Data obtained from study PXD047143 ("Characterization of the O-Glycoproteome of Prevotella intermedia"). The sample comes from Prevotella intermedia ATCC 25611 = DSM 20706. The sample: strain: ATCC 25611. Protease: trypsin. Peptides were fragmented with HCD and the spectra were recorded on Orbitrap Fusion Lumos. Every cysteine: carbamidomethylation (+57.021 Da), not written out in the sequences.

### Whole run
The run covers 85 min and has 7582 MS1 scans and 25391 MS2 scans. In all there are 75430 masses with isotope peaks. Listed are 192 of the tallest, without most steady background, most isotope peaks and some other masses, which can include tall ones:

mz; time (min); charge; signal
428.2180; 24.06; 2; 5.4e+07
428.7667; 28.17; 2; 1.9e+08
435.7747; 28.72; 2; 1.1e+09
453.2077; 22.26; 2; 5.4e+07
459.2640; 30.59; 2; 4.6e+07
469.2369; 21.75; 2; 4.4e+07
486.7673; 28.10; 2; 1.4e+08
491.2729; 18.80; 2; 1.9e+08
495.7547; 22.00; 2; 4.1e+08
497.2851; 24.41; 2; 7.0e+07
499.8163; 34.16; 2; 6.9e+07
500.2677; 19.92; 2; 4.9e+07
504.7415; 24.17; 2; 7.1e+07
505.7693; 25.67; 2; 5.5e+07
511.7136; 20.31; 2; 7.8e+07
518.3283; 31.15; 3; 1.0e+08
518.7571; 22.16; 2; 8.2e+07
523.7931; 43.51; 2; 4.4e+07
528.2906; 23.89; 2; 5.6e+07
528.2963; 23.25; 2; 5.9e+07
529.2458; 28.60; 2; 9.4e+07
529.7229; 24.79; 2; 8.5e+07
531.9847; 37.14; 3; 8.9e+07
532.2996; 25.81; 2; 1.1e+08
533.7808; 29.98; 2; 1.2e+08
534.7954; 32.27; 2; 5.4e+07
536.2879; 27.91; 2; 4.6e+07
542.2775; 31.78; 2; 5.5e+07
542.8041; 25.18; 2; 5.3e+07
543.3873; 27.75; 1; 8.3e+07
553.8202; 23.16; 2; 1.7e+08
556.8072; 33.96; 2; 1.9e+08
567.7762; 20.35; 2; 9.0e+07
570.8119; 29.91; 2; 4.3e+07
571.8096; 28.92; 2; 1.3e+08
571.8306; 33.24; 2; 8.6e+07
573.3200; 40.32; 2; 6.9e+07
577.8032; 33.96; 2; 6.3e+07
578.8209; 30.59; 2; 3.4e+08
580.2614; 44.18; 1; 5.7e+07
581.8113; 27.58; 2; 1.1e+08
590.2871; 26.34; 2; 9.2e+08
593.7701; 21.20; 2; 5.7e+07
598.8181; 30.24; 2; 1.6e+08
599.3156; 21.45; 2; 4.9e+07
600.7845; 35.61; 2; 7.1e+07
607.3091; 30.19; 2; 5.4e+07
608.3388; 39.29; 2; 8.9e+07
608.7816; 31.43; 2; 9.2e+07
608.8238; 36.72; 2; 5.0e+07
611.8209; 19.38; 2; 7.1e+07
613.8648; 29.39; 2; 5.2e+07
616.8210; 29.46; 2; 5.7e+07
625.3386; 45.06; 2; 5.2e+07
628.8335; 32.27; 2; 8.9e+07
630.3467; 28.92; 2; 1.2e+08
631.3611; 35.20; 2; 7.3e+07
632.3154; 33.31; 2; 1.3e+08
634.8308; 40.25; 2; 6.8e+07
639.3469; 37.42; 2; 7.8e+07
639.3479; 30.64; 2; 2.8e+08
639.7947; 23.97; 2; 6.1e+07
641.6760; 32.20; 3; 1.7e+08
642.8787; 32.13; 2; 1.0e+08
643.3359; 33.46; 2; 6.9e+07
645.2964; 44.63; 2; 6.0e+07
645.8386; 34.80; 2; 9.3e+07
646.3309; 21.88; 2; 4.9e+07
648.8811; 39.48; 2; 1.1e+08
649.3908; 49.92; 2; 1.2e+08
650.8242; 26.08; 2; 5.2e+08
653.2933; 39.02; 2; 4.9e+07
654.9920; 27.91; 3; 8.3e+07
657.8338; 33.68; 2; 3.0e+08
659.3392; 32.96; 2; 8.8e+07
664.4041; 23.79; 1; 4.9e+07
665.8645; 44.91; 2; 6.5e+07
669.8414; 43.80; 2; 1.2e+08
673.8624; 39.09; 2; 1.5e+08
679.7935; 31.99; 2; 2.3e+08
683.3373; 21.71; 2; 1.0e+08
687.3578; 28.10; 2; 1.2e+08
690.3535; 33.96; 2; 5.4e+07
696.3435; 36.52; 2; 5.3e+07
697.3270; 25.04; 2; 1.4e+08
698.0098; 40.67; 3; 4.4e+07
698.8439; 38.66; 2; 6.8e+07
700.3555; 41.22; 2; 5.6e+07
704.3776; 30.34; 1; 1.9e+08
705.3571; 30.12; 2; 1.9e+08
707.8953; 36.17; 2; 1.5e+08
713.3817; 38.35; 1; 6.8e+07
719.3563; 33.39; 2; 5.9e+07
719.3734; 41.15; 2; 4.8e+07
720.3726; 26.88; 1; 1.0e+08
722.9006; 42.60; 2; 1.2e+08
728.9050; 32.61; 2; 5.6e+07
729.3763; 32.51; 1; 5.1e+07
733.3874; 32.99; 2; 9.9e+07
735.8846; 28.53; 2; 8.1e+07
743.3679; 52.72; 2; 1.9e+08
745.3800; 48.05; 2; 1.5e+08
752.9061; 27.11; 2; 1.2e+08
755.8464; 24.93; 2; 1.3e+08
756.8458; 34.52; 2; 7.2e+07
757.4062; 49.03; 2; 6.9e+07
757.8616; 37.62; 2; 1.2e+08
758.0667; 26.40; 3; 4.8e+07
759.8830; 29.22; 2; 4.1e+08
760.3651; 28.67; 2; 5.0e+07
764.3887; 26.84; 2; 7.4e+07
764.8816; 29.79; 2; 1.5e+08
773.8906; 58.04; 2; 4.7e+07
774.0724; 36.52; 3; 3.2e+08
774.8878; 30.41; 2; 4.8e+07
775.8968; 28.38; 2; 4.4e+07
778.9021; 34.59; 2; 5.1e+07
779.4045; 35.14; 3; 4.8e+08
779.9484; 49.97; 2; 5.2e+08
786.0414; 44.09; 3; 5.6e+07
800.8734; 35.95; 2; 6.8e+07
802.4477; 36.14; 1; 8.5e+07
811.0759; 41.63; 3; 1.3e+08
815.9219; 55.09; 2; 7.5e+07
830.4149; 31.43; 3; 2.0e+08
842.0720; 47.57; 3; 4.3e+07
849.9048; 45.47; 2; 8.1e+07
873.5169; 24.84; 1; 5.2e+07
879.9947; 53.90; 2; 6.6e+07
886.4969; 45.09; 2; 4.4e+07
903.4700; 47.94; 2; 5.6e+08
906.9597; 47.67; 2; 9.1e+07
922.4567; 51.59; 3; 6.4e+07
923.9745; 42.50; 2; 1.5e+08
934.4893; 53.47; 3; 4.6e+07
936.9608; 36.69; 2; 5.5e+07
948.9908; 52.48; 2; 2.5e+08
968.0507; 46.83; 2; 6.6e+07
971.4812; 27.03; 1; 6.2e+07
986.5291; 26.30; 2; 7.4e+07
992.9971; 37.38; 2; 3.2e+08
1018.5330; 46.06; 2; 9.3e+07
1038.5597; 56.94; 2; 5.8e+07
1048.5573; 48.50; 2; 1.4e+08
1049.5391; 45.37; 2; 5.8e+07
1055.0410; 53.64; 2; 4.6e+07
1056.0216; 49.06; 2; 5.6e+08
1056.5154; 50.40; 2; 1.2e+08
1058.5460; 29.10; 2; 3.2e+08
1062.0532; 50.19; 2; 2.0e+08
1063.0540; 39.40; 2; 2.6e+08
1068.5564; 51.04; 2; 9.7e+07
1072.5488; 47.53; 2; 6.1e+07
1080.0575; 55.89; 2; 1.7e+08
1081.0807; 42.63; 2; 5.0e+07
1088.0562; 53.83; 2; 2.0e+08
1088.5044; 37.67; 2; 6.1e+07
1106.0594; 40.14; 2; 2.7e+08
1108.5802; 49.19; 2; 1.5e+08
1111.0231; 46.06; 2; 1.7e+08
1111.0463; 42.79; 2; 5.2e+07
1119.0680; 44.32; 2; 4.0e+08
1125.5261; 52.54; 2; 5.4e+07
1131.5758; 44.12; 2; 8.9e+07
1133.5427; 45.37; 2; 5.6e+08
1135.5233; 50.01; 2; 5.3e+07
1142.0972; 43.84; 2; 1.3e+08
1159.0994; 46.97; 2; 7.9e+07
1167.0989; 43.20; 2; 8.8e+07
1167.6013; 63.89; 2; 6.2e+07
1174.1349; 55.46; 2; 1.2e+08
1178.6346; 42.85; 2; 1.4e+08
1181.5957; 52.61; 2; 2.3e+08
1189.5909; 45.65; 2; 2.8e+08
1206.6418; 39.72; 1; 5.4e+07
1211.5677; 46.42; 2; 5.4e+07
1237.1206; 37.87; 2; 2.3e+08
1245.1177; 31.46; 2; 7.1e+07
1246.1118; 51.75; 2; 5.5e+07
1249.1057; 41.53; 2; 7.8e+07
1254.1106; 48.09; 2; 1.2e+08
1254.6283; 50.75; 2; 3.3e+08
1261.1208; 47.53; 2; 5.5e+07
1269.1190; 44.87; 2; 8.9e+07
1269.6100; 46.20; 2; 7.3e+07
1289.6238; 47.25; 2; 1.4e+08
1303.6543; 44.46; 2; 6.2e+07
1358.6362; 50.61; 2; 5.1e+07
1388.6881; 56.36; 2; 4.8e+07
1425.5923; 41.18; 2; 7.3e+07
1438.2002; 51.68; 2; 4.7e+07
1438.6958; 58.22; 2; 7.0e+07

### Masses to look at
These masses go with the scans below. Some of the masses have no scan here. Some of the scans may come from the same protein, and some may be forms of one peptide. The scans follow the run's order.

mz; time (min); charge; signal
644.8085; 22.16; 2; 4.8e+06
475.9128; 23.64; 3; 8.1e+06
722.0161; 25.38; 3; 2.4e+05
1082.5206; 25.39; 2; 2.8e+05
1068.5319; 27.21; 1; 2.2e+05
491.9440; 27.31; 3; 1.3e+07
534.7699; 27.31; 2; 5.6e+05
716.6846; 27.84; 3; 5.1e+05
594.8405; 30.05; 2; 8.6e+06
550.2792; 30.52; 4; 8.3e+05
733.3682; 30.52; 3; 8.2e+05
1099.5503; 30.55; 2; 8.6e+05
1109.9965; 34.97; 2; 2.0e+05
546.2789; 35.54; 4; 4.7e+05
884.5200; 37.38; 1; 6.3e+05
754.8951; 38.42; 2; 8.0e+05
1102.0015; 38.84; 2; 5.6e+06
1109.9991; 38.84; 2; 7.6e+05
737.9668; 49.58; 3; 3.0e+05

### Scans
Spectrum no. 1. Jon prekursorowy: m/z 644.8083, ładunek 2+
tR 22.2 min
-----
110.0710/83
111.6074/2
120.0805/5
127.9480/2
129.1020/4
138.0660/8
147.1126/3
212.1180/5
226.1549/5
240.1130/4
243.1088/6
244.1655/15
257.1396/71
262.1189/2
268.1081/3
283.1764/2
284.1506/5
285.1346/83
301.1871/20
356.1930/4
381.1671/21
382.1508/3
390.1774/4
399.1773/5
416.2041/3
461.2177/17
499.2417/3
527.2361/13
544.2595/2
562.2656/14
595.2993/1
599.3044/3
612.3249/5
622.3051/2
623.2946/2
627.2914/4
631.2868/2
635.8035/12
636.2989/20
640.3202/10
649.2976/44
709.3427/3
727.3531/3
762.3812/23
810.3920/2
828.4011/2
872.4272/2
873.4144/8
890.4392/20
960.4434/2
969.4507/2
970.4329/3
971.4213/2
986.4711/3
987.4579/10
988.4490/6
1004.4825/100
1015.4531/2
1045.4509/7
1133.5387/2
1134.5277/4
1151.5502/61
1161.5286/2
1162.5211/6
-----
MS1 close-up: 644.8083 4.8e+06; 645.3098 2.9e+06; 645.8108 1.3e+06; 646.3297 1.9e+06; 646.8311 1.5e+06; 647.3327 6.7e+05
Putative peptide: HFNQISTCGPK
ID confidence: confident, 99%
Alternative assignments: -
From: Dihydroorotate dehydrogenase B (NAD(+)), electron transfer subunit (pyrK, A0A2D3L5I4)
Fragment ions: {"y_1": 147.1126, "y_2": 244.1655, "y_3": 301.1871, "y_4": 461.2177, "y_5": 562.2656, "y_6": 649.2976, "y_7": 762.3812, "y_8": 890.4392, "y_9": 1004.4825, "y_10": 1151.5502, "b_2": 285.1346, "b_3": 399.1773, "b_4": 527.2361, "b_5": 640.3202, "b_6": 727.3531, "b_7": 828.4011, "b_9": 1045.4509, "y_1-H2O": 129.1020, "y_2-H2O": 226.1549, "y_3-H2O": 283.1764, "y_5-H2O": 544.2595, "y_6-H2O": 631.2868, "y_8-H2O": 872.4272, "y_8-NH3": 873.4144, "y_9-H2O": 986.4711, "y_9-NH3": 987.4579, "y_10-H2O": 1133.5387, "y_10-NH3": 1134.5277, "b_3-H2O": 381.1671, "b_3-NH3": 382.1508, "b_5-H2O": 622.3051, "b_5-NH3": 623.2946, "b_6-H2O": 709.3427, "b_7-H2O": 810.3920, "a_2": 257.1396, "a_4": 499.2417, "a_5": 612.3249, "precursor-H2O++": 635.8035, "precursor-NH3++": 636.2989, "int NQ": 243.1088, "int FN": 262.1189, "int NQI": 356.1930, "int FNQ": 390.1774, "imm. H": 110.0710, "imm. F": 120.0805}

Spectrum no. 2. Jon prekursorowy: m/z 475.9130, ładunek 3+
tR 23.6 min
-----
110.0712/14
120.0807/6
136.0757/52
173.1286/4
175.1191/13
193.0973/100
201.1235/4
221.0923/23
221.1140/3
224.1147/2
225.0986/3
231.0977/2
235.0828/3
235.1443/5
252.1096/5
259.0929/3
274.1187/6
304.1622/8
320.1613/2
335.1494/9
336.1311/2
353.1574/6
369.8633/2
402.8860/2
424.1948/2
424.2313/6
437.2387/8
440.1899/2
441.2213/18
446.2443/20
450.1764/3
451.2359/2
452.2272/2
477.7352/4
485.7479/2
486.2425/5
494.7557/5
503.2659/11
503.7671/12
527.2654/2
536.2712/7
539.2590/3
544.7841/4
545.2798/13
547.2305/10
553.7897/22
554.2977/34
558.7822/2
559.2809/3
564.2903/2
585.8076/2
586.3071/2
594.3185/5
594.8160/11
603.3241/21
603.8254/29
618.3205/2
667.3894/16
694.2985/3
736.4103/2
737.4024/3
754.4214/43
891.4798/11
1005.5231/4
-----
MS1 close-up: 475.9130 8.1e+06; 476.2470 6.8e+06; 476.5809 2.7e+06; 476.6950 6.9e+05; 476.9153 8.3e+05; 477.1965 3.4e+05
Putative peptide: GYVTNHSILHER
ID confidence: confident, 99%
Alternative assignments: -
From: Dihydroorotate dehydrogenase B (NAD(+)), electron transfer subunit (pyrK, A0A2D3L5I4)
Fragment ions: {"y_1": 175.1191, "y_2": 304.1622, "y_3": 441.2213, "y_3++": 221.1140, "y_5": 667.3894, "y_6": 754.4214, "y_7": 891.4798, "y_7++": 446.2443, "y_8": 1005.5231, "y_8++": 503.2659, "y_9++": 553.7897, "y_10++": 603.3241, "b_2": 221.0923, "b_3": 320.1613, "y_3-NH3": 424.1948, "y_6-H2O": 736.4103, "y_7-H2O++": 437.2387, "y_8-NH3++": 494.7557, "y_9-H2O++": 544.7841, "y_9-NH3++": 545.2798, "y_10-H2O++": 594.3185, "y_10-NH3++": 594.8160, "a_2": 193.0973, "int VT-CO": 173.1286, "int VT": 201.1235, "int NH-CO": 224.1147, "int HS": 225.0986, "int NH": 252.1096, "int TNH-H2O": 335.1494, "int TNH": 353.1574, "int TNHS": 440.1899, "int VTNH": 452.2272, "imm. H": 110.0712, "imm. Y": 136.0757, "y_8++ isotope": 503.7671, "y_10++ isotope": 603.8254}

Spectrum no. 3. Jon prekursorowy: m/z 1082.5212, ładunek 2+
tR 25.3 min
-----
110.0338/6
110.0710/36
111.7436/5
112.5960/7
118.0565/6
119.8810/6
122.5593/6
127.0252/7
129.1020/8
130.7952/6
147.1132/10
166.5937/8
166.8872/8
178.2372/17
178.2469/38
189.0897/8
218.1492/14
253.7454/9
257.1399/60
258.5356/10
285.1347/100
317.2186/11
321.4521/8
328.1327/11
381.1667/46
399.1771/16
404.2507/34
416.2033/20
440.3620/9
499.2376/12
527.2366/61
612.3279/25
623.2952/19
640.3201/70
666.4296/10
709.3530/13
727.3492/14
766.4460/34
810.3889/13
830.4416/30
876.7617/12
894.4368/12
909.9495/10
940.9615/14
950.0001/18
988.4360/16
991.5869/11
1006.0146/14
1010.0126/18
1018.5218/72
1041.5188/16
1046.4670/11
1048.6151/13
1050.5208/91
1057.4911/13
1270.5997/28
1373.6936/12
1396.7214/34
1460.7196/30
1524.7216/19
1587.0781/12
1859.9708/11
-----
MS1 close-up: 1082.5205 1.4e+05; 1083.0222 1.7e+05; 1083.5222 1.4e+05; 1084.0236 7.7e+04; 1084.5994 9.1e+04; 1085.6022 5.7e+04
Against scan 1, the neutral mass is about 875.43 Da heavier. Shared peaks include scan 1's b_2, b_3, b_4, b_5, b_6 and y_1. Moved by the same mass: that scan's y_6 to 1524.7216 (y_14 here).
Putative peptide: HFNQISTCGPKPM[Oxidation]M[Oxidation]VSVAK
ID confidence: confident, 99%
Alternative assignments: -
From: Dihydroorotate dehydrogenase B (NAD(+)), electron transfer subunit (pyrK, A0A2D3L5I4)
Fragment ions: {"y_1": 147.1132, "y_2": 218.1492, "y_3": 317.2186, "y_4": 404.2507, "y_8": 894.4368, "y_14": 1524.7216, "b_2": 285.1347, "b_3": 399.1771, "b_4": 527.2366, "b_5": 640.3201, "b_6": 727.3492, "b_8": 988.4360, "b_11": 1270.5997, "y_1-H2O": 129.1020, "y_8-CH4SO": 830.4416, "y_13-CH4SO": 1373.6936, "y_14-CH4SO": 1460.7196, "b_3-H2O": 381.1667, "b_5-NH3": 623.2952, "b_7-H2O": 810.3889, "a_2": 257.1399, "a_4": 499.2376, "a_5": 612.3279, "precursor-CH4SO++": 1050.5208, "imm. H": 110.0710}

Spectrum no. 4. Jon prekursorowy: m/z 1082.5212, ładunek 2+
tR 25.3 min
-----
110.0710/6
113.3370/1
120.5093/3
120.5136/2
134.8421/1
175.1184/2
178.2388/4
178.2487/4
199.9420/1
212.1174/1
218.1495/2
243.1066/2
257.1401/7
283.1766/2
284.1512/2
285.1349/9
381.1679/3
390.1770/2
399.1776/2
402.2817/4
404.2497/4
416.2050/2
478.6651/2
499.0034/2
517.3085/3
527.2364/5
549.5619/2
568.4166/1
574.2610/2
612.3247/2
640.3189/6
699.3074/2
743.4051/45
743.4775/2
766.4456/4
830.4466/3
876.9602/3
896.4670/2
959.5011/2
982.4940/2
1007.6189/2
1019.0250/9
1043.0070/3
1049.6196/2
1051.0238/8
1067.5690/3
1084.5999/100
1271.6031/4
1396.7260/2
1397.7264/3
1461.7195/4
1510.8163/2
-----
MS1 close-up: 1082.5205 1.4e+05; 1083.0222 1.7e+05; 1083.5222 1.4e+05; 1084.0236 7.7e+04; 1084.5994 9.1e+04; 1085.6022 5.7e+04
The same precursor as scan 3 and at about the same time. Recurring here: scan 3's b_2, b_3, b_4, b_5, y_2 and y_4.
Putative peptide: HFNQISTCGPKPM[Oxidation]M[Oxidation]VSVAK
ID confidence: probable, 90%
Alternative assignments: -
From: Dihydroorotate dehydrogenase B (NAD(+)), electron transfer subunit (pyrK, A0A2D3L5I4)
Fragment ions: {"y_2": 218.1495, "y_4": 404.2497, "b_2": 285.1349, "b_3": 399.1776, "b_4": 527.2364, "b_5": 640.3189, "y_8-CH4SO": 830.4466, "b_3-H2O": 381.1679, "a_2": 257.1401, "a_5": 612.3247, "imm. H": 110.0710}

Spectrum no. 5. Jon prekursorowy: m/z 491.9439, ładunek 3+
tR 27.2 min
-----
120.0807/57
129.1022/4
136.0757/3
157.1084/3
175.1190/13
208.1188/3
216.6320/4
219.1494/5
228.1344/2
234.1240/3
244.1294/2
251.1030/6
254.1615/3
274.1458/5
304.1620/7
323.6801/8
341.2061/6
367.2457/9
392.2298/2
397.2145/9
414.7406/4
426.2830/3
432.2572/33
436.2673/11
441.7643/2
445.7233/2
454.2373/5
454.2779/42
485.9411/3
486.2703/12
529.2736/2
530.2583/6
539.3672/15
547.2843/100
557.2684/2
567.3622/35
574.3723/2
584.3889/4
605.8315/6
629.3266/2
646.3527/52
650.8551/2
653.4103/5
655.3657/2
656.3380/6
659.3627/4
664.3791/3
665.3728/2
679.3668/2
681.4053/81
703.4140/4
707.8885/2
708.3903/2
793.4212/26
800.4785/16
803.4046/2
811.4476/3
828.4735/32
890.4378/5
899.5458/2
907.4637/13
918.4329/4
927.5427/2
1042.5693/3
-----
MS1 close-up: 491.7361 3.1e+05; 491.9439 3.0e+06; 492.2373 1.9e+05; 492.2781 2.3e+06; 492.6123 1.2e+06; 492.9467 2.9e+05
Putative peptide: RPISINFVDKER
ID confidence: confident, 99%
Alternative assignments: -
From: Dihydroorotate dehydrogenase B (NAD(+)), electron transfer subunit (pyrK, A0A2D3L5I4)
Fragment ions: {"y_1": 175.1190, "y_2": 304.1620, "y_3": 432.2572, "y_3++": 216.6320, "y_4": 547.2843, "y_4++": 274.1458, "y_5": 646.3527, "y_5++": 323.6801, "y_6": 793.4212, "y_6++": 397.2145, "y_7": 907.4637, "y_7++": 454.2373, "y_11++": 659.3627, "b_2": 254.1615, "b_3": 367.2457, "b_4": 454.2779, "b_5": 567.3622, "b_6": 681.4053, "b_6++": 341.2061, "b_7": 828.4735, "b_7++": 414.7406, "b_8": 927.5427, "b_9": 1042.5693, "y_1-H2O": 157.1084, "y_3-NH3++": 208.1188, "y_4-H2O": 529.2736, "y_4-NH3": 530.2583, "y_5-NH3": 629.3266, "y_7-NH3": 890.4378, "y_7-NH3++": 445.7233, "y_11-NH3++": 650.8551, "b_4-H2O": 436.2673, "b_6-NH3": 664.3791, "b_7-NH3": 811.4476, "a_4": 426.2830, "a_5": 539.3672, "a_6": 653.4103, "a_7": 800.4785, "a_8": 899.5458, "precursor-H2O+++": 485.9411, "precursor-NH3+++": 486.2703, "int IN": 228.1344, "int DK": 244.1294, "imm. F": 120.0807}

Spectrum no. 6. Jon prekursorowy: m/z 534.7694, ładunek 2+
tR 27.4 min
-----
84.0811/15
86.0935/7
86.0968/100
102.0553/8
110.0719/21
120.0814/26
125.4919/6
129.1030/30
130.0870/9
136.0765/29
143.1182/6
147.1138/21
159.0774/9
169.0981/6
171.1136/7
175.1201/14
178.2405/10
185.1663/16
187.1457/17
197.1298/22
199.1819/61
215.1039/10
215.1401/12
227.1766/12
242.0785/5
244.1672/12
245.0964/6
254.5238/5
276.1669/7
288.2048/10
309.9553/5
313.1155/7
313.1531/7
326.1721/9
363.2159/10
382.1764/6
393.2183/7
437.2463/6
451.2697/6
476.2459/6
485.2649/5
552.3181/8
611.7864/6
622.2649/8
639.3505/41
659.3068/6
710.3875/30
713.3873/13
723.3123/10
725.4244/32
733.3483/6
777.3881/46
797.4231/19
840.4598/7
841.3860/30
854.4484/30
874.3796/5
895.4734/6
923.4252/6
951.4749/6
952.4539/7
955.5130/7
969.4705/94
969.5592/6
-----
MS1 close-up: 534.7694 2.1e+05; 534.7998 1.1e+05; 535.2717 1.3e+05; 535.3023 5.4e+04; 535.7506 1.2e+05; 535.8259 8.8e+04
Putative peptide: VDGSASTYLR
ID confidence: confident, 99%
Alternative assignments: -
From: Dihydroorotate dehydrogenase B (NAD(+)), electron transfer subunit (pyrK, A0A2D3L5I4)
Fragment ions: {"y_1": 175.1201, "y_2": 288.2048, "y_3": 451.2697, "y_4": 552.3181, "y_5": 639.3505, "y_6": 710.3875, "y_7": 797.4231, "y_8": 854.4484, "y_9": 969.4705, "b_2": 215.1039, "imm. L/I": 86.0968, "imm. Y": 136.0765}

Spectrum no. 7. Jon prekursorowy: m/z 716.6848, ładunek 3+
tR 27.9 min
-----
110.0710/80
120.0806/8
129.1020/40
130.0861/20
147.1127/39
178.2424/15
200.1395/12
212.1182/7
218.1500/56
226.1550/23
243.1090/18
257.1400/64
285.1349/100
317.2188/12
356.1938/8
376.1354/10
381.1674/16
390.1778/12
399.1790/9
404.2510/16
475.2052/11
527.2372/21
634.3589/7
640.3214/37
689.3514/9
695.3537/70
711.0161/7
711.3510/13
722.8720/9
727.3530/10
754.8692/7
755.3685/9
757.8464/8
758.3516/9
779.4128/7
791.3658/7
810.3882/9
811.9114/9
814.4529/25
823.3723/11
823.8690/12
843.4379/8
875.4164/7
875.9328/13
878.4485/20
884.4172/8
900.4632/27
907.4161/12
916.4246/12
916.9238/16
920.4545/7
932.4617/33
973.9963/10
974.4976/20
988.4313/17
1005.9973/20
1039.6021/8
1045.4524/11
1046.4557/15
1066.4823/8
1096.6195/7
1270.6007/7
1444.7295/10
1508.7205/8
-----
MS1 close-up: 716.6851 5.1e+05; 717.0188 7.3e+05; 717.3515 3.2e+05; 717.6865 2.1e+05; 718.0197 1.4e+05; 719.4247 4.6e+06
Against scan 3, this peptide measures about 16.00 Da lighter. The peaks in common include that scan's b_5, b_6, b_8, b_11, y_1, y_2, y_3 and y_4. Moved by the same mass: that scan's y_8 to 878.4485, y_14 to 1508.7205.
Putative peptide: HFNQISTCGPKPM[Oxidation]MVSVAK
ID confidence: confident, 98%
Alternative assignments: -
From: Dihydroorotate dehydrogenase B (NAD(+)), electron transfer subunit (pyrK, A0A2D3L5I4)
Fragment ions: {"y_1": 147.1127, "y_2": 218.1500, "y_3": 317.2188, "y_4": 404.2510, "y_6": 634.3589, "y_8": 878.4485, "y_13++": 711.3510, "y_14": 1508.7205, "y_14++": 754.8692, "y_17++": 932.4617, "y_18++": 1005.9973, "b_2": 285.1349, "b_3": 399.1790, "b_4": 527.2372, "b_5": 640.3214, "b_6": 727.3530, "b_8": 988.4313, "b_9": 1045.4524, "b_11": 1270.6007, "b_13++": 757.8464, "b_14++": 823.3723, "b_16++": 916.4246, "y_1-H2O": 129.1020, "y_1-NH3": 130.0861, "y_2-H2O": 200.1395, "y_8-CH4SO": 814.4529, "y_10-CH4SO": 1039.6021, "y_11-CH4SO": 1096.6195, "y_14-CH4SO": 1444.7295, "y_14-CH4SO++": 722.8720, "y_17-CH4SO++": 900.4632, "y_18-CH4SO++": 973.9963, "b_3-H2O": 381.1674, "b_7-H2O": 810.3882, "b_16-H2O++": 907.4161, "a_2": 257.1400, "precursor-CH4SO+++": 695.3537, "precursor-NH3+++": 711.0161, "int PK": 226.1550, "int NQ": 243.1090, "int NQI": 356.1938, "int PM[Oxidation]M": 376.1354, "int FNQ": 390.1778, "int PM[Oxidation]MV": 475.2052, "imm. H": 110.0710, "imm. F": 120.0806, "y_14++ isotope": 755.3685, "b_13++ isotope": 758.3516, "b_14++ isotope": 823.8690, "b_16++ isotope": 916.9238, "y_18-CH4SO++ isotope": 974.4976}

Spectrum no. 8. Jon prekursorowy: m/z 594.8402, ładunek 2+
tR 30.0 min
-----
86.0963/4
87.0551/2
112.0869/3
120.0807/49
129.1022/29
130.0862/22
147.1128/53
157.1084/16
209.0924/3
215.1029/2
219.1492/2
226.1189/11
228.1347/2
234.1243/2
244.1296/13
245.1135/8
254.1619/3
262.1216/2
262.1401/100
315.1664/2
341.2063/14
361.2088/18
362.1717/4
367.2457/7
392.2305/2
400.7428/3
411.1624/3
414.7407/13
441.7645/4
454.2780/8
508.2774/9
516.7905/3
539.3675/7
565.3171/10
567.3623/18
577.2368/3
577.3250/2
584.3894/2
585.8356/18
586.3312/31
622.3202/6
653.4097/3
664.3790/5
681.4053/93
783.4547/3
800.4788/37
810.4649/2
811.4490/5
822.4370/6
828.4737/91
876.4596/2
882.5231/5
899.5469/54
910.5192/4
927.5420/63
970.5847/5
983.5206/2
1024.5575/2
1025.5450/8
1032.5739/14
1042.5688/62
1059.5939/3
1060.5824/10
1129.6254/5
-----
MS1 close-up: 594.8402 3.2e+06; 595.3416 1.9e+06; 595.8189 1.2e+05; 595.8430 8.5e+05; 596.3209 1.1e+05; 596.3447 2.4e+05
Against scan 5, this peptide measures about 285.14 Da lighter. Shared peaks include scan 5's b_4, b_5, b_6, b_6++, b_7, b_7++, b_8 and b_9. Moved by the same mass: scan 5's y_3 to 147.1128 (y_1 here), y_4 to 262.1401 (y_2 here), y_5 to 361.2088 (y_3 here), y_6 to 508.2774 (y_4 here), y_7 to 622.3202 (y_5 here).
Putative peptide: RPISINFVDK
ID confidence: confident, 99%
Alternative assignments: -
From: Dihydroorotate dehydrogenase B (NAD(+)), electron transfer subunit (pyrK, A0A2D3L5I4)
Fragment ions: {"y_1": 147.1128, "y_2": 262.1401, "y_3": 361.2088, "y_4": 508.2774, "y_5": 622.3202, "y_7": 822.4370, "y_9": 1032.5739, "y_9++": 516.7905, "b_2": 254.1619, "b_3": 367.2457, "b_4": 454.2780, "b_5": 567.3623, "b_6": 681.4053, "b_6++": 341.2063, "b_7": 828.4737, "b_7++": 414.7407, "b_8": 927.5420, "b_9": 1042.5688, "y_1-H2O": 129.1022, "y_1-NH3": 130.0862, "y_2-H2O": 244.1296, "y_2-NH3": 245.1135, "b_6-NH3": 664.3790, "b_7-H2O": 810.4649, "b_7-NH3": 811.4490, "b_8-NH3": 910.5192, "b_9-H2O": 1024.5575, "b_9-NH3": 1025.5450, "a_5": 539.3675, "a_6": 653.4097, "a_7": 800.4788, "a_8": 899.5469, "precursor-H2O++": 585.8356, "precursor-NH3++": 586.3312, "int VD": 215.1029, "int IN": 228.1347, "int NF-CO": 234.1243, "int NF": 262.1216, "int SIN": 315.1664, "int FVD": 362.1717, "imm. L/I": 86.0963, "imm. N": 87.0551, "imm. R-NH3": 112.0869, "imm. F": 120.0807}

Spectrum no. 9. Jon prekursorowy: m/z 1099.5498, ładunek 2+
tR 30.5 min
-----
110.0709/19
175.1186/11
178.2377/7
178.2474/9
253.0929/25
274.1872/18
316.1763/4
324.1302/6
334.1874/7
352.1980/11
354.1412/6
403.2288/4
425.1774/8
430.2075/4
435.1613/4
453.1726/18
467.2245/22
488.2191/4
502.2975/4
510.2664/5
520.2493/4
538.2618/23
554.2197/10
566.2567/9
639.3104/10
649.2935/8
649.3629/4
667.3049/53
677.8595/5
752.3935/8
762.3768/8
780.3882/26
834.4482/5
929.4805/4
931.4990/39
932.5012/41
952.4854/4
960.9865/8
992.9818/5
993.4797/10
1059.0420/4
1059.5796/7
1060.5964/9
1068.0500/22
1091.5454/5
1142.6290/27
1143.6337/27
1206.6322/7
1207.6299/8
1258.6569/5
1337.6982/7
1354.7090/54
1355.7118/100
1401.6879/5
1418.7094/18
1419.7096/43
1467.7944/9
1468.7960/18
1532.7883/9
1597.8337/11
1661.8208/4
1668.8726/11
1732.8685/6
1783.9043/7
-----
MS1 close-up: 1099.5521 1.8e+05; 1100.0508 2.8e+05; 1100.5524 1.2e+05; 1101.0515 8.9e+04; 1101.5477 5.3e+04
Putative peptide: LTHDAELPDM[Oxidation]KPGQFVEVR
ID confidence: confident, 99%
Alternative assignments: -
From: Dihydroorotate dehydrogenase B (NAD(+)), electron transfer subunit (pyrK, A0A2D3L5I4)
Fragment ions: {"y_1": 175.1186, "y_2": 274.1872, "y_3": 403.2288, "y_4": 502.2975, "y_5": 649.3629, "y_7": 834.4482, "y_8": 931.4990, "y_10": 1206.6322, "y_12": 1418.7094, "b_3": 352.1980, "b_4": 467.2245, "b_5": 538.2618, "b_6": 667.3049, "b_7": 780.3882, "y_10-CH4SO": 1142.6290, "y_12-CH4SO": 1354.7090, "y_12-NH3": 1401.6879, "y_13-CH4SO": 1467.7944, "b_3-H2O": 334.1874, "b_5-H2O": 520.2493, "b_6-H2O": 649.2935, "b_7-H2O": 762.3768, "a_5": 510.2664, "a_6": 639.3104, "a_7": 752.3935, "int HDA": 324.1302, "int THD": 354.1412, "int THDA": 425.1774, "int PGQF": 430.2075, "int HDAE": 453.1726, "int PDM[Oxidation]K": 488.2191, "imm. H": 110.0709, "y_8 isotope": 932.5012, "y_10-CH4SO isotope": 1143.6337, "y_10 isotope": 1207.6299}

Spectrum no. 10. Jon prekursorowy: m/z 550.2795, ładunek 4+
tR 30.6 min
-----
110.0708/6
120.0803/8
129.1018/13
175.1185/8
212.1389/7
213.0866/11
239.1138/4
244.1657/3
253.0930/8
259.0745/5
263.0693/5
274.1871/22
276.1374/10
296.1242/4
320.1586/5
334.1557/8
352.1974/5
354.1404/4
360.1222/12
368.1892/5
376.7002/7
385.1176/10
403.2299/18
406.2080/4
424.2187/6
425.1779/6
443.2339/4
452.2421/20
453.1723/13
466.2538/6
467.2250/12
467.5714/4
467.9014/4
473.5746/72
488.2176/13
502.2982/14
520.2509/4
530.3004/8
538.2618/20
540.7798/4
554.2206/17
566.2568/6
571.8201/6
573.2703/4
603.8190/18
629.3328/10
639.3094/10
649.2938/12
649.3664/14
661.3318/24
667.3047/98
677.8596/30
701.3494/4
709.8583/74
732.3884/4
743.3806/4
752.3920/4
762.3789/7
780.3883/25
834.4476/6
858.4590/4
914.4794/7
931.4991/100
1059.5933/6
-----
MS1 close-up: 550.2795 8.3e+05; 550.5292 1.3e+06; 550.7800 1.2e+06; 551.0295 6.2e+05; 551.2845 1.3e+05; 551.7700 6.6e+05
The same neutral mass as scan 9, in a different charge state and at about the same time. Recurring here: that scan's b_7, y_1, y_2, y_3, y_4, y_5, y_7 and y_8.
Putative peptide: LTHDAELPDM[Oxidation]KPGQFVEVR
ID confidence: confident, 99%
Alternative assignments: -
From: Dihydroorotate dehydrogenase B (NAD(+)), electron transfer subunit (pyrK, A0A2D3L5I4)
Fragment ions: {"y_1": 175.1185, "y_2": 274.1871, "y_3": 403.2299, "y_4": 502.2982, "y_5": 649.3664, "y_7": 834.4476, "y_8": 931.4991, "y_8++": 466.2538, "y_9": 1059.5933, "y_9++": 530.3004, "y_10++": 603.8190, "y_11++": 661.3318, "y_12++": 709.8583, "y_12+++": 473.5746, "b_3": 352.1974, "b_4": 467.2250, "b_5": 538.2618, "b_6": 667.3047, "b_6++": 334.1557, "b_7": 780.3883, "y_8-NH3": 914.4794, "y_10-CH4SO++": 571.8201, "y_11-CH4SO++": 629.3328, "y_12-CH4SO++": 677.8596, "y_12-NH3++": 701.3494, "b_5-H2O": 520.2509, "b_6-H2O": 649.2938, "b_7-H2O": 762.3789, "a_6": 639.3094, "a_7": 752.3920, "int PD": 213.0866, "int TH": 239.1138, "int HD": 253.0930, "int DM[Oxidation]": 263.0693, "int M[Oxidation]K": 276.1374, "int THD": 354.1404, "int PDM[Oxidation]": 360.1222, "int THDA": 425.1779, "int HDAE": 453.1723, "int PDM[Oxidation]K": 488.2176, "imm. H": 110.0708, "imm. F": 120.0803}

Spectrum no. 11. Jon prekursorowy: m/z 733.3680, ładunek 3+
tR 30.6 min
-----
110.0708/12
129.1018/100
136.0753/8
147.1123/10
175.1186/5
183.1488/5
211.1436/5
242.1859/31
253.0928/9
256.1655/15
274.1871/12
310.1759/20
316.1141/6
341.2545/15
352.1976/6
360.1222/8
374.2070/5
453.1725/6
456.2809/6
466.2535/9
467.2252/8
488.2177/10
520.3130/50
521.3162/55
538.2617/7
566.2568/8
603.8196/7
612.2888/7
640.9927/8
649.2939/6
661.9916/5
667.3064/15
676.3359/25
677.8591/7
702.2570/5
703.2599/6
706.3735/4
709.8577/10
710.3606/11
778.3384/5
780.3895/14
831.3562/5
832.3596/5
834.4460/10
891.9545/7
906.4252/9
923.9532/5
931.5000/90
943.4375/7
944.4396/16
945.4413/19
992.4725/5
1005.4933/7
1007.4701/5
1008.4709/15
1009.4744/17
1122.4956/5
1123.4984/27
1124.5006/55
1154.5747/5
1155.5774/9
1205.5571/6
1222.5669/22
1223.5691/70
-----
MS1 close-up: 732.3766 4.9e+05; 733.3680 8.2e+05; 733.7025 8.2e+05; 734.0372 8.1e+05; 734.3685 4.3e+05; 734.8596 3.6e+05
Same neutral mass as scan 9, at another charge and at about the same time. The peaks in common include that scan's b_4, b_5, b_6, b_7, y_1, y_2, y_7 and y_8.
Putative peptide: LTHDAELPDM[Oxidation]KPGQFVEVR
ID confidence: confident, 99%
Alternative assignments: -
From: Dihydroorotate dehydrogenase B (NAD(+)), electron transfer subunit (pyrK, A0A2D3L5I4)
Fragment ions: {"y_1": 175.1186, "y_2": 274.1871, "y_7": 834.4460, "y_8": 931.5000, "y_8++": 466.2535, "y_10++": 603.8196, "y_12++": 709.8577, "y_16++": 923.9532, "y_17+++": 661.9916, "b_3": 352.1976, "b_4": 467.2252, "b_5": 538.2617, "b_6": 667.3064, "b_7": 780.3895, "b_9": 992.4725, "y_12-CH4SO++": 677.8591, "y_16-CH4SO++": 891.9545, "b_6-H2O": 649.2939, "int DAE": 316.1141, "int PDM[Oxidation]": 360.1222, "int HDAE": 453.1725, "int PDM[Oxidation]K": 488.2177, "imm. H": 110.0708, "y_12++ isotope": 710.3606}

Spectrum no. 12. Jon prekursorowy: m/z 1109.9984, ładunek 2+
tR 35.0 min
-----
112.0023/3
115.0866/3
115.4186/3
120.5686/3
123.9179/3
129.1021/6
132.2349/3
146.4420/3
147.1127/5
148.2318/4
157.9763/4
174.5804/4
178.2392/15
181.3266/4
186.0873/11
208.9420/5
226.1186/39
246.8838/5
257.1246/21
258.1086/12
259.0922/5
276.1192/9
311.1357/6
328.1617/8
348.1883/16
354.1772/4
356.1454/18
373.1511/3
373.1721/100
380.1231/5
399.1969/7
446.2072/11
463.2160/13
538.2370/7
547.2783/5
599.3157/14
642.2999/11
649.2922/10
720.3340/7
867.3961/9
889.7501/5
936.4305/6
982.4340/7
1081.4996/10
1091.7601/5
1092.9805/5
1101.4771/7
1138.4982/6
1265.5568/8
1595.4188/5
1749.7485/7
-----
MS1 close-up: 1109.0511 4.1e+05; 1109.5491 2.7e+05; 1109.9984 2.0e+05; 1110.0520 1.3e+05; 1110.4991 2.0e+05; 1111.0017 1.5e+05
Putative peptide: ANAAAAGGTNHW[Oxidation]VDFAWDNSK
ID confidence: likely, 75%
Alternative assignments: -
From: a variant or close relative of S-adenosylmethionine tRNA ribosyltransferase (CUB97_09585, A0A2M8M374), if the peptide is right
Fragment ions: {"y_1": 147.1127, "y_3": 348.1883, "y_4": 463.2160, "y_5": 649.2922, "y_6": 720.3340, "y_7": 867.3961, "y_8": 982.4340, "y_9": 1081.4996, "y_10++": 642.2999, "y_15": 1749.7485, "b_2": 186.0873, "b_3": 257.1246, "b_4": 328.1617, "b_5": 399.1969, "b_11": 936.4305, "b_12": 1138.4982, "y_1-H2O": 129.1021, "y_10-H2O": 1265.5568, "b_4-NH3": 311.1357, "precursor-NH3++": 1101.4771, "int AWD": 373.1511}

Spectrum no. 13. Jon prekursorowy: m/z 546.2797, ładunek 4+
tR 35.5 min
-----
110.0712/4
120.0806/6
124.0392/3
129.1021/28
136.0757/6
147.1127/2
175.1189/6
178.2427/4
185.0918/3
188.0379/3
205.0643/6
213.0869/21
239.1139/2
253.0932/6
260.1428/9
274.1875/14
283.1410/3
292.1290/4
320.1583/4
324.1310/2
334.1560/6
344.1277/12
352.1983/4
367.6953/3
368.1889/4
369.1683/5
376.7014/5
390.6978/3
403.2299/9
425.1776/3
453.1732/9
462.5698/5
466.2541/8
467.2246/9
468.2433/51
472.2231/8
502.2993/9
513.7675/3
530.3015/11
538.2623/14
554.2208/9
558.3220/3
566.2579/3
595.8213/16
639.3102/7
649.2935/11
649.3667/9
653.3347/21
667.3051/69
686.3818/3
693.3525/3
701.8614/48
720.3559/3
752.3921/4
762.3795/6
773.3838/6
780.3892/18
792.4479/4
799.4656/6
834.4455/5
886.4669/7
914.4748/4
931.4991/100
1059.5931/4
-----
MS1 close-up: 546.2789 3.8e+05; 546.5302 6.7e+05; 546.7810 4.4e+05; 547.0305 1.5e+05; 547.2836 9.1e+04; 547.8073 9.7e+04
Compared with scan 11, this peptide measures about 15.99 Da lighter. Shared peaks include that scan's b_5, b_6, b_7, y_1, y_2, y_7, y_8 and y_8++. Moved by the same mass, divided by the ion's charge: scan 11's y_10++ to 595.8213, y_12++ to 701.8614.
Putative peptide: LTHDAELPDMKPGQFVEVR
ID confidence: confident, 99%
Alternative assignments: -
From: Dihydroorotate dehydrogenase B (NAD(+)), electron transfer subunit (pyrK, A0A2D3L5I4)
Fragment ions: {"y_1": 175.1189, "y_2": 274.1875, "y_3": 403.2299, "y_4": 502.2993, "y_5": 649.3667, "y_7": 834.4455, "y_8": 931.4991, "y_8++": 466.2541, "y_9": 1059.5931, "y_9++": 530.3015, "y_10++": 595.8213, "y_11++": 653.3347, "y_12++": 701.8614, "y_12+++": 468.2433, "b_3": 352.1983, "b_4": 467.2246, "b_5": 538.2623, "b_6": 667.3051, "b_6++": 334.1560, "b_7": 780.3892, "b_7++": 390.6978, "y_8-NH3": 914.4748, "y_12-NH3++": 693.3525, "b_6-H2O": 649.2935, "b_7-H2O": 762.3795, "a_6": 639.3102, "a_7": 752.3921, "int PD-CO": 185.0918, "int PD": 213.0869, "int TH": 239.1139, "int HD": 253.0932, "int MK": 260.1428, "int PGQ": 283.1410, "int HDA": 324.1310, "int PDM": 344.1277, "int THDA": 425.1776, "int HDAE": 453.1732, "int PDMK": 472.2231, "imm. H": 110.0712, "imm. F": 120.0806}

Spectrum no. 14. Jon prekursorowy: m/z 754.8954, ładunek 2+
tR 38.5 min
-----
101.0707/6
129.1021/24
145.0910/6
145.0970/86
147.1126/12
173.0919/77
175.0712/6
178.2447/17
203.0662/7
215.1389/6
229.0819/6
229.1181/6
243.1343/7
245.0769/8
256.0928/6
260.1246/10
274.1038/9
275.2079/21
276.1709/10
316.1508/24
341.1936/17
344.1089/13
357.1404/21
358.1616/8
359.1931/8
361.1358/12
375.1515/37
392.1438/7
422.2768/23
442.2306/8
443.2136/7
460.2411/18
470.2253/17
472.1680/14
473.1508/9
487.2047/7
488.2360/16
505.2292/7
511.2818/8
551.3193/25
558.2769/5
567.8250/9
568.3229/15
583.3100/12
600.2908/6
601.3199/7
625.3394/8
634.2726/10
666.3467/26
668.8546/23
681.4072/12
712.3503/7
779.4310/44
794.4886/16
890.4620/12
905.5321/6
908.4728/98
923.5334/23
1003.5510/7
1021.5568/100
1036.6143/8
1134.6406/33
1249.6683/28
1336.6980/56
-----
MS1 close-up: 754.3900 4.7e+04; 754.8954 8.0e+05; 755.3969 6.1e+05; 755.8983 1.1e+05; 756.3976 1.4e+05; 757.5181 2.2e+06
Putative peptide: TASDLLELDEFKK
ID confidence: confident, 99%
Alternative assignments: -
From: Dihydroorotate dehydrogenase B (NAD(+)), electron transfer subunit (pyrK, A0A2D3L5I4)
Fragment ions: {"y_1": 147.1126, "y_2": 275.2079, "y_3": 422.2768, "y_4": 551.3193, "y_5": 666.3467, "y_6": 779.4310, "y_7": 908.4728, "y_8": 1021.5568, "y_8++": 511.2818, "y_9": 1134.6406, "y_9++": 567.8250, "y_10": 1249.6683, "y_10++": 625.3394, "y_11": 1336.6980, "y_11++": 668.8546, "b_2": 173.0919, "b_3": 260.1246, "b_4": 375.1515, "b_5": 488.2360, "b_6": 601.3199, "y_1-H2O": 129.1021, "y_7-H2O": 890.4620, "y_8-H2O": 1003.5510, "b_4-H2O": 357.1404, "b_5-H2O": 470.2253, "b_6-H2O": 583.3100, "b_7-H2O": 712.3503, "a_2": 145.0970, "a_5": 460.2411, "int SD-CO": 175.0712, "int SD": 203.0662, "int LE-CO": 215.1389, "int DL": 229.1181, "int LE": 243.1343, "int DE": 245.0769, "int ASD-H2O": 256.0928, "int ASD": 274.1038, "int FK": 276.1709, "int SDL": 316.1508, "int ELD": 358.1616, "int DEF": 392.1438, "int ELDE": 487.2047, "int LDEF": 505.2292}

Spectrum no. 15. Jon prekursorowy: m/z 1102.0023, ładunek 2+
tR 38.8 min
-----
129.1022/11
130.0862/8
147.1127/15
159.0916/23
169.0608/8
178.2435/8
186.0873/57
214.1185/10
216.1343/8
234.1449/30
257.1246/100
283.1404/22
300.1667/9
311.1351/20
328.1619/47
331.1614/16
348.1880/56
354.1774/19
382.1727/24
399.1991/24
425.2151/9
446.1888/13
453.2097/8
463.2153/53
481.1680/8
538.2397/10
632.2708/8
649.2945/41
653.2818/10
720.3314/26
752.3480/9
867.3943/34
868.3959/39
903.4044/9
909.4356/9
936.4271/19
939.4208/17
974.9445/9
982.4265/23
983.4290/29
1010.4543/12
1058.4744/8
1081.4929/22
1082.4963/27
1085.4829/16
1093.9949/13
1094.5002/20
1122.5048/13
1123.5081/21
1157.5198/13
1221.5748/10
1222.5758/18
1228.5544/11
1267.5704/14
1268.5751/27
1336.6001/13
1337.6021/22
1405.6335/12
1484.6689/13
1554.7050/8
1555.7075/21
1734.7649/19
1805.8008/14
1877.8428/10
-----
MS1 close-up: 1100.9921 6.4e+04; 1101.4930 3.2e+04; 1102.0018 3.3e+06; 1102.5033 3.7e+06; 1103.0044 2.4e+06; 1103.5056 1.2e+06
Putative peptide: ANAAAAGGTNHWVDFAWDNSK
ID confidence: confident, 99%
Alternative assignments: -
From: a variant or close relative of S-adenosylmethionine tRNA ribosyltransferase (CUB97_09585, A0A2M8M374)
Fragment ions: {"y_1": 147.1127, "y_2": 234.1449, "y_3": 348.1880, "y_4": 463.2153, "y_5": 649.2945, "y_6": 720.3314, "y_7": 867.3943, "y_8": 982.4265, "y_9": 1081.4929, "y_10": 1267.5704, "b_2": 186.0873, "b_3": 257.1246, "b_4": 328.1619, "b_5": 399.1991, "b_11": 936.4271, "b_12": 1122.5048, "b_13": 1221.5748, "b_14": 1336.6001, "b_16": 1554.7050, "y_1-H2O": 129.1022, "y_1-NH3": 130.0862, "y_2-H2O": 216.1343, "y_3-NH3": 331.1614, "y_4-NH3": 446.1888, "y_5-NH3": 632.2708, "b_2-NH3": 169.0608, "b_4-NH3": 311.1351, "b_5-NH3": 382.1727, "b_6-NH3": 453.2097, "a_4": 300.1667, "int AAA": 214.1185, "int HWVD": 538.2397, "imm. W": 159.0916, "y_8 isotope": 983.4290, "y_9 isotope": 1082.4963}

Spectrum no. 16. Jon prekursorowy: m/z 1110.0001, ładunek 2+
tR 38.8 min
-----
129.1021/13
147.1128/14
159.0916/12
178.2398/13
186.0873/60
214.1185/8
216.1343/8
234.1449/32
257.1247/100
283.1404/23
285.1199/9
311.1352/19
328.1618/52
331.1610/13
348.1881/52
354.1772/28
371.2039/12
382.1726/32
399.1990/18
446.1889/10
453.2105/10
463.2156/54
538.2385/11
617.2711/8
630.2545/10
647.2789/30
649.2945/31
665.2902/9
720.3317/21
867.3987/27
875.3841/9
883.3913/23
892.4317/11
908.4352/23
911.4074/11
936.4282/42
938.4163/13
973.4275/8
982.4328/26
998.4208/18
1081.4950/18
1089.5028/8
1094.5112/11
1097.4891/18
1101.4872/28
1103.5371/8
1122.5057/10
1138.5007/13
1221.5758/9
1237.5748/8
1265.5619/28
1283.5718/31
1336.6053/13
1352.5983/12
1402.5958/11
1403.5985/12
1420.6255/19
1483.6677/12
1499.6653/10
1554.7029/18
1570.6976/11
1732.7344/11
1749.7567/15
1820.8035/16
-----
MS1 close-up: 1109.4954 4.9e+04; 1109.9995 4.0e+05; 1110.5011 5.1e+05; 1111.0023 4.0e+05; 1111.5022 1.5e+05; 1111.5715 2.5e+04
Relative to scan 15, the neutral mass is about 16.00 Da heavier. The peaks in common include that scan's y_2, y_3, y_4, y_5, y_6, y_7, y_8 and y_9. Moved by the same mass: that scan's b_12 to 1138.5007, b_13 to 1237.5748, b_14 to 1352.5983, b_16 to 1570.6976, y_10 to 1283.5718.
Putative peptide: ANAAAAGGTNHW[Oxidation]VDFAWDNSK
ID confidence: likely, 65%
Alternative assignments: -
From: a variant or close relative of S-adenosylmethionine tRNA ribosyltransferase (CUB97_09585, A0A2M8M374), if the peptide is right
Fragment ions: {"y_1": 147.1128, "y_2": 234.1449, "y_3": 348.1881, "y_4": 463.2156, "y_5": 649.2945, "y_6": 720.3317, "y_7": 867.3987, "y_8": 982.4328, "y_9": 1081.4950, "y_10": 1283.5718, "y_11": 1420.6255, "y_15": 1749.7567, "y_15++": 875.3841, "y_16": 1820.8035, "b_2": 186.0873, "b_3": 257.1247, "b_4": 328.1618, "b_5": 399.1990, "b_11": 936.4282, "b_12": 1138.5007, "b_13": 1237.5748, "b_14": 1352.5983, "b_15": 1499.6653, "b_16": 1570.6976, "y_1-H2O": 129.1021, "y_2-H2O": 216.1343, "y_3-NH3": 331.1610, "y_4-NH3": 446.1889, "y_10-H2O": 1265.5619, "y_11-NH3": 1403.5985, "y_15-NH3": 1732.7344, "y_18-NH3++": 973.4275, "b_4-NH3": 311.1352, "b_5-NH3": 382.1726, "b_6-NH3": 453.2105, "a_5": 371.2039, "a_11": 908.4352, "precursor-NH3++": 1101.4872, "int AAA": 214.1185, "imm. W": 159.0916}

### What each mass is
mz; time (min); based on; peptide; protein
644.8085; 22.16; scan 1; HFNQISTCGPK; pyrK
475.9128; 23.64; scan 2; GYVTNHSILHER; pyrK
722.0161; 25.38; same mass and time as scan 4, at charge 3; HFNQISTCGPKPM[Oxidation]M[Oxidation]VSVAK; pyrK
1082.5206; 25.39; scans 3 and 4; HFNQISTCGPKPM[Oxidation]M[Oxidation]VSVAK; pyrK
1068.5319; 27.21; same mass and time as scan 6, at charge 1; VDGSASTYLR; pyrK
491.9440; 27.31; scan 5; RPISINFVDKER; pyrK
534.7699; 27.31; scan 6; VDGSASTYLR; pyrK
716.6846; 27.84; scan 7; HFNQISTCGPKPM[Oxidation]MVSVAK; pyrK
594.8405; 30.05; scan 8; RPISINFVDK; pyrK
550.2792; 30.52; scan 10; LTHDAELPDM[Oxidation]KPGQFVEVR; pyrK
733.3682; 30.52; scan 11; LTHDAELPDM[Oxidation]KPGQFVEVR; pyrK
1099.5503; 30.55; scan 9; LTHDAELPDM[Oxidation]KPGQFVEVR; pyrK
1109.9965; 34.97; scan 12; ANAAAAGGTNHW[Oxidation]VDFAWDNSK (uncertain); a variant or close relative of S-adenosylmethionine tRNA ribosyltransferase (A0A2M8M374), if the peptide is right
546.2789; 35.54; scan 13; LTHDAELPDMKPGQFVEVR; pyrK
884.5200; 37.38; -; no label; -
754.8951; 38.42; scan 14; TASDLLELDEFKK; pyrK
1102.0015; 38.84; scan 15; ANAAAAGGTNHWVDFAWDNSK; a variant or close relative of S-adenosylmethionine tRNA ribosyltransferase (A0A2M8M374)
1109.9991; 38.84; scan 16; ANAAAAGGTNHW[Oxidation]VDFAWDNSK (uncertain); a variant or close relative of S-adenosylmethionine tRNA ribosyltransferase (A0A2M8M374), if the peptide is right
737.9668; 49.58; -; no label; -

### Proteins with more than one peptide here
- Scans 1, 2, 3, 4, 5, 6, 7, 8, 9, 10, 11, 13 and 14: 8 peptides of Dihydroorotate dehydrogenase B (NAD(+)), electron transfer subunit (pyrK, A0A2D3L5I4). These scans cover residues 26-66, 146-158 and 175-205 of its 257 residues.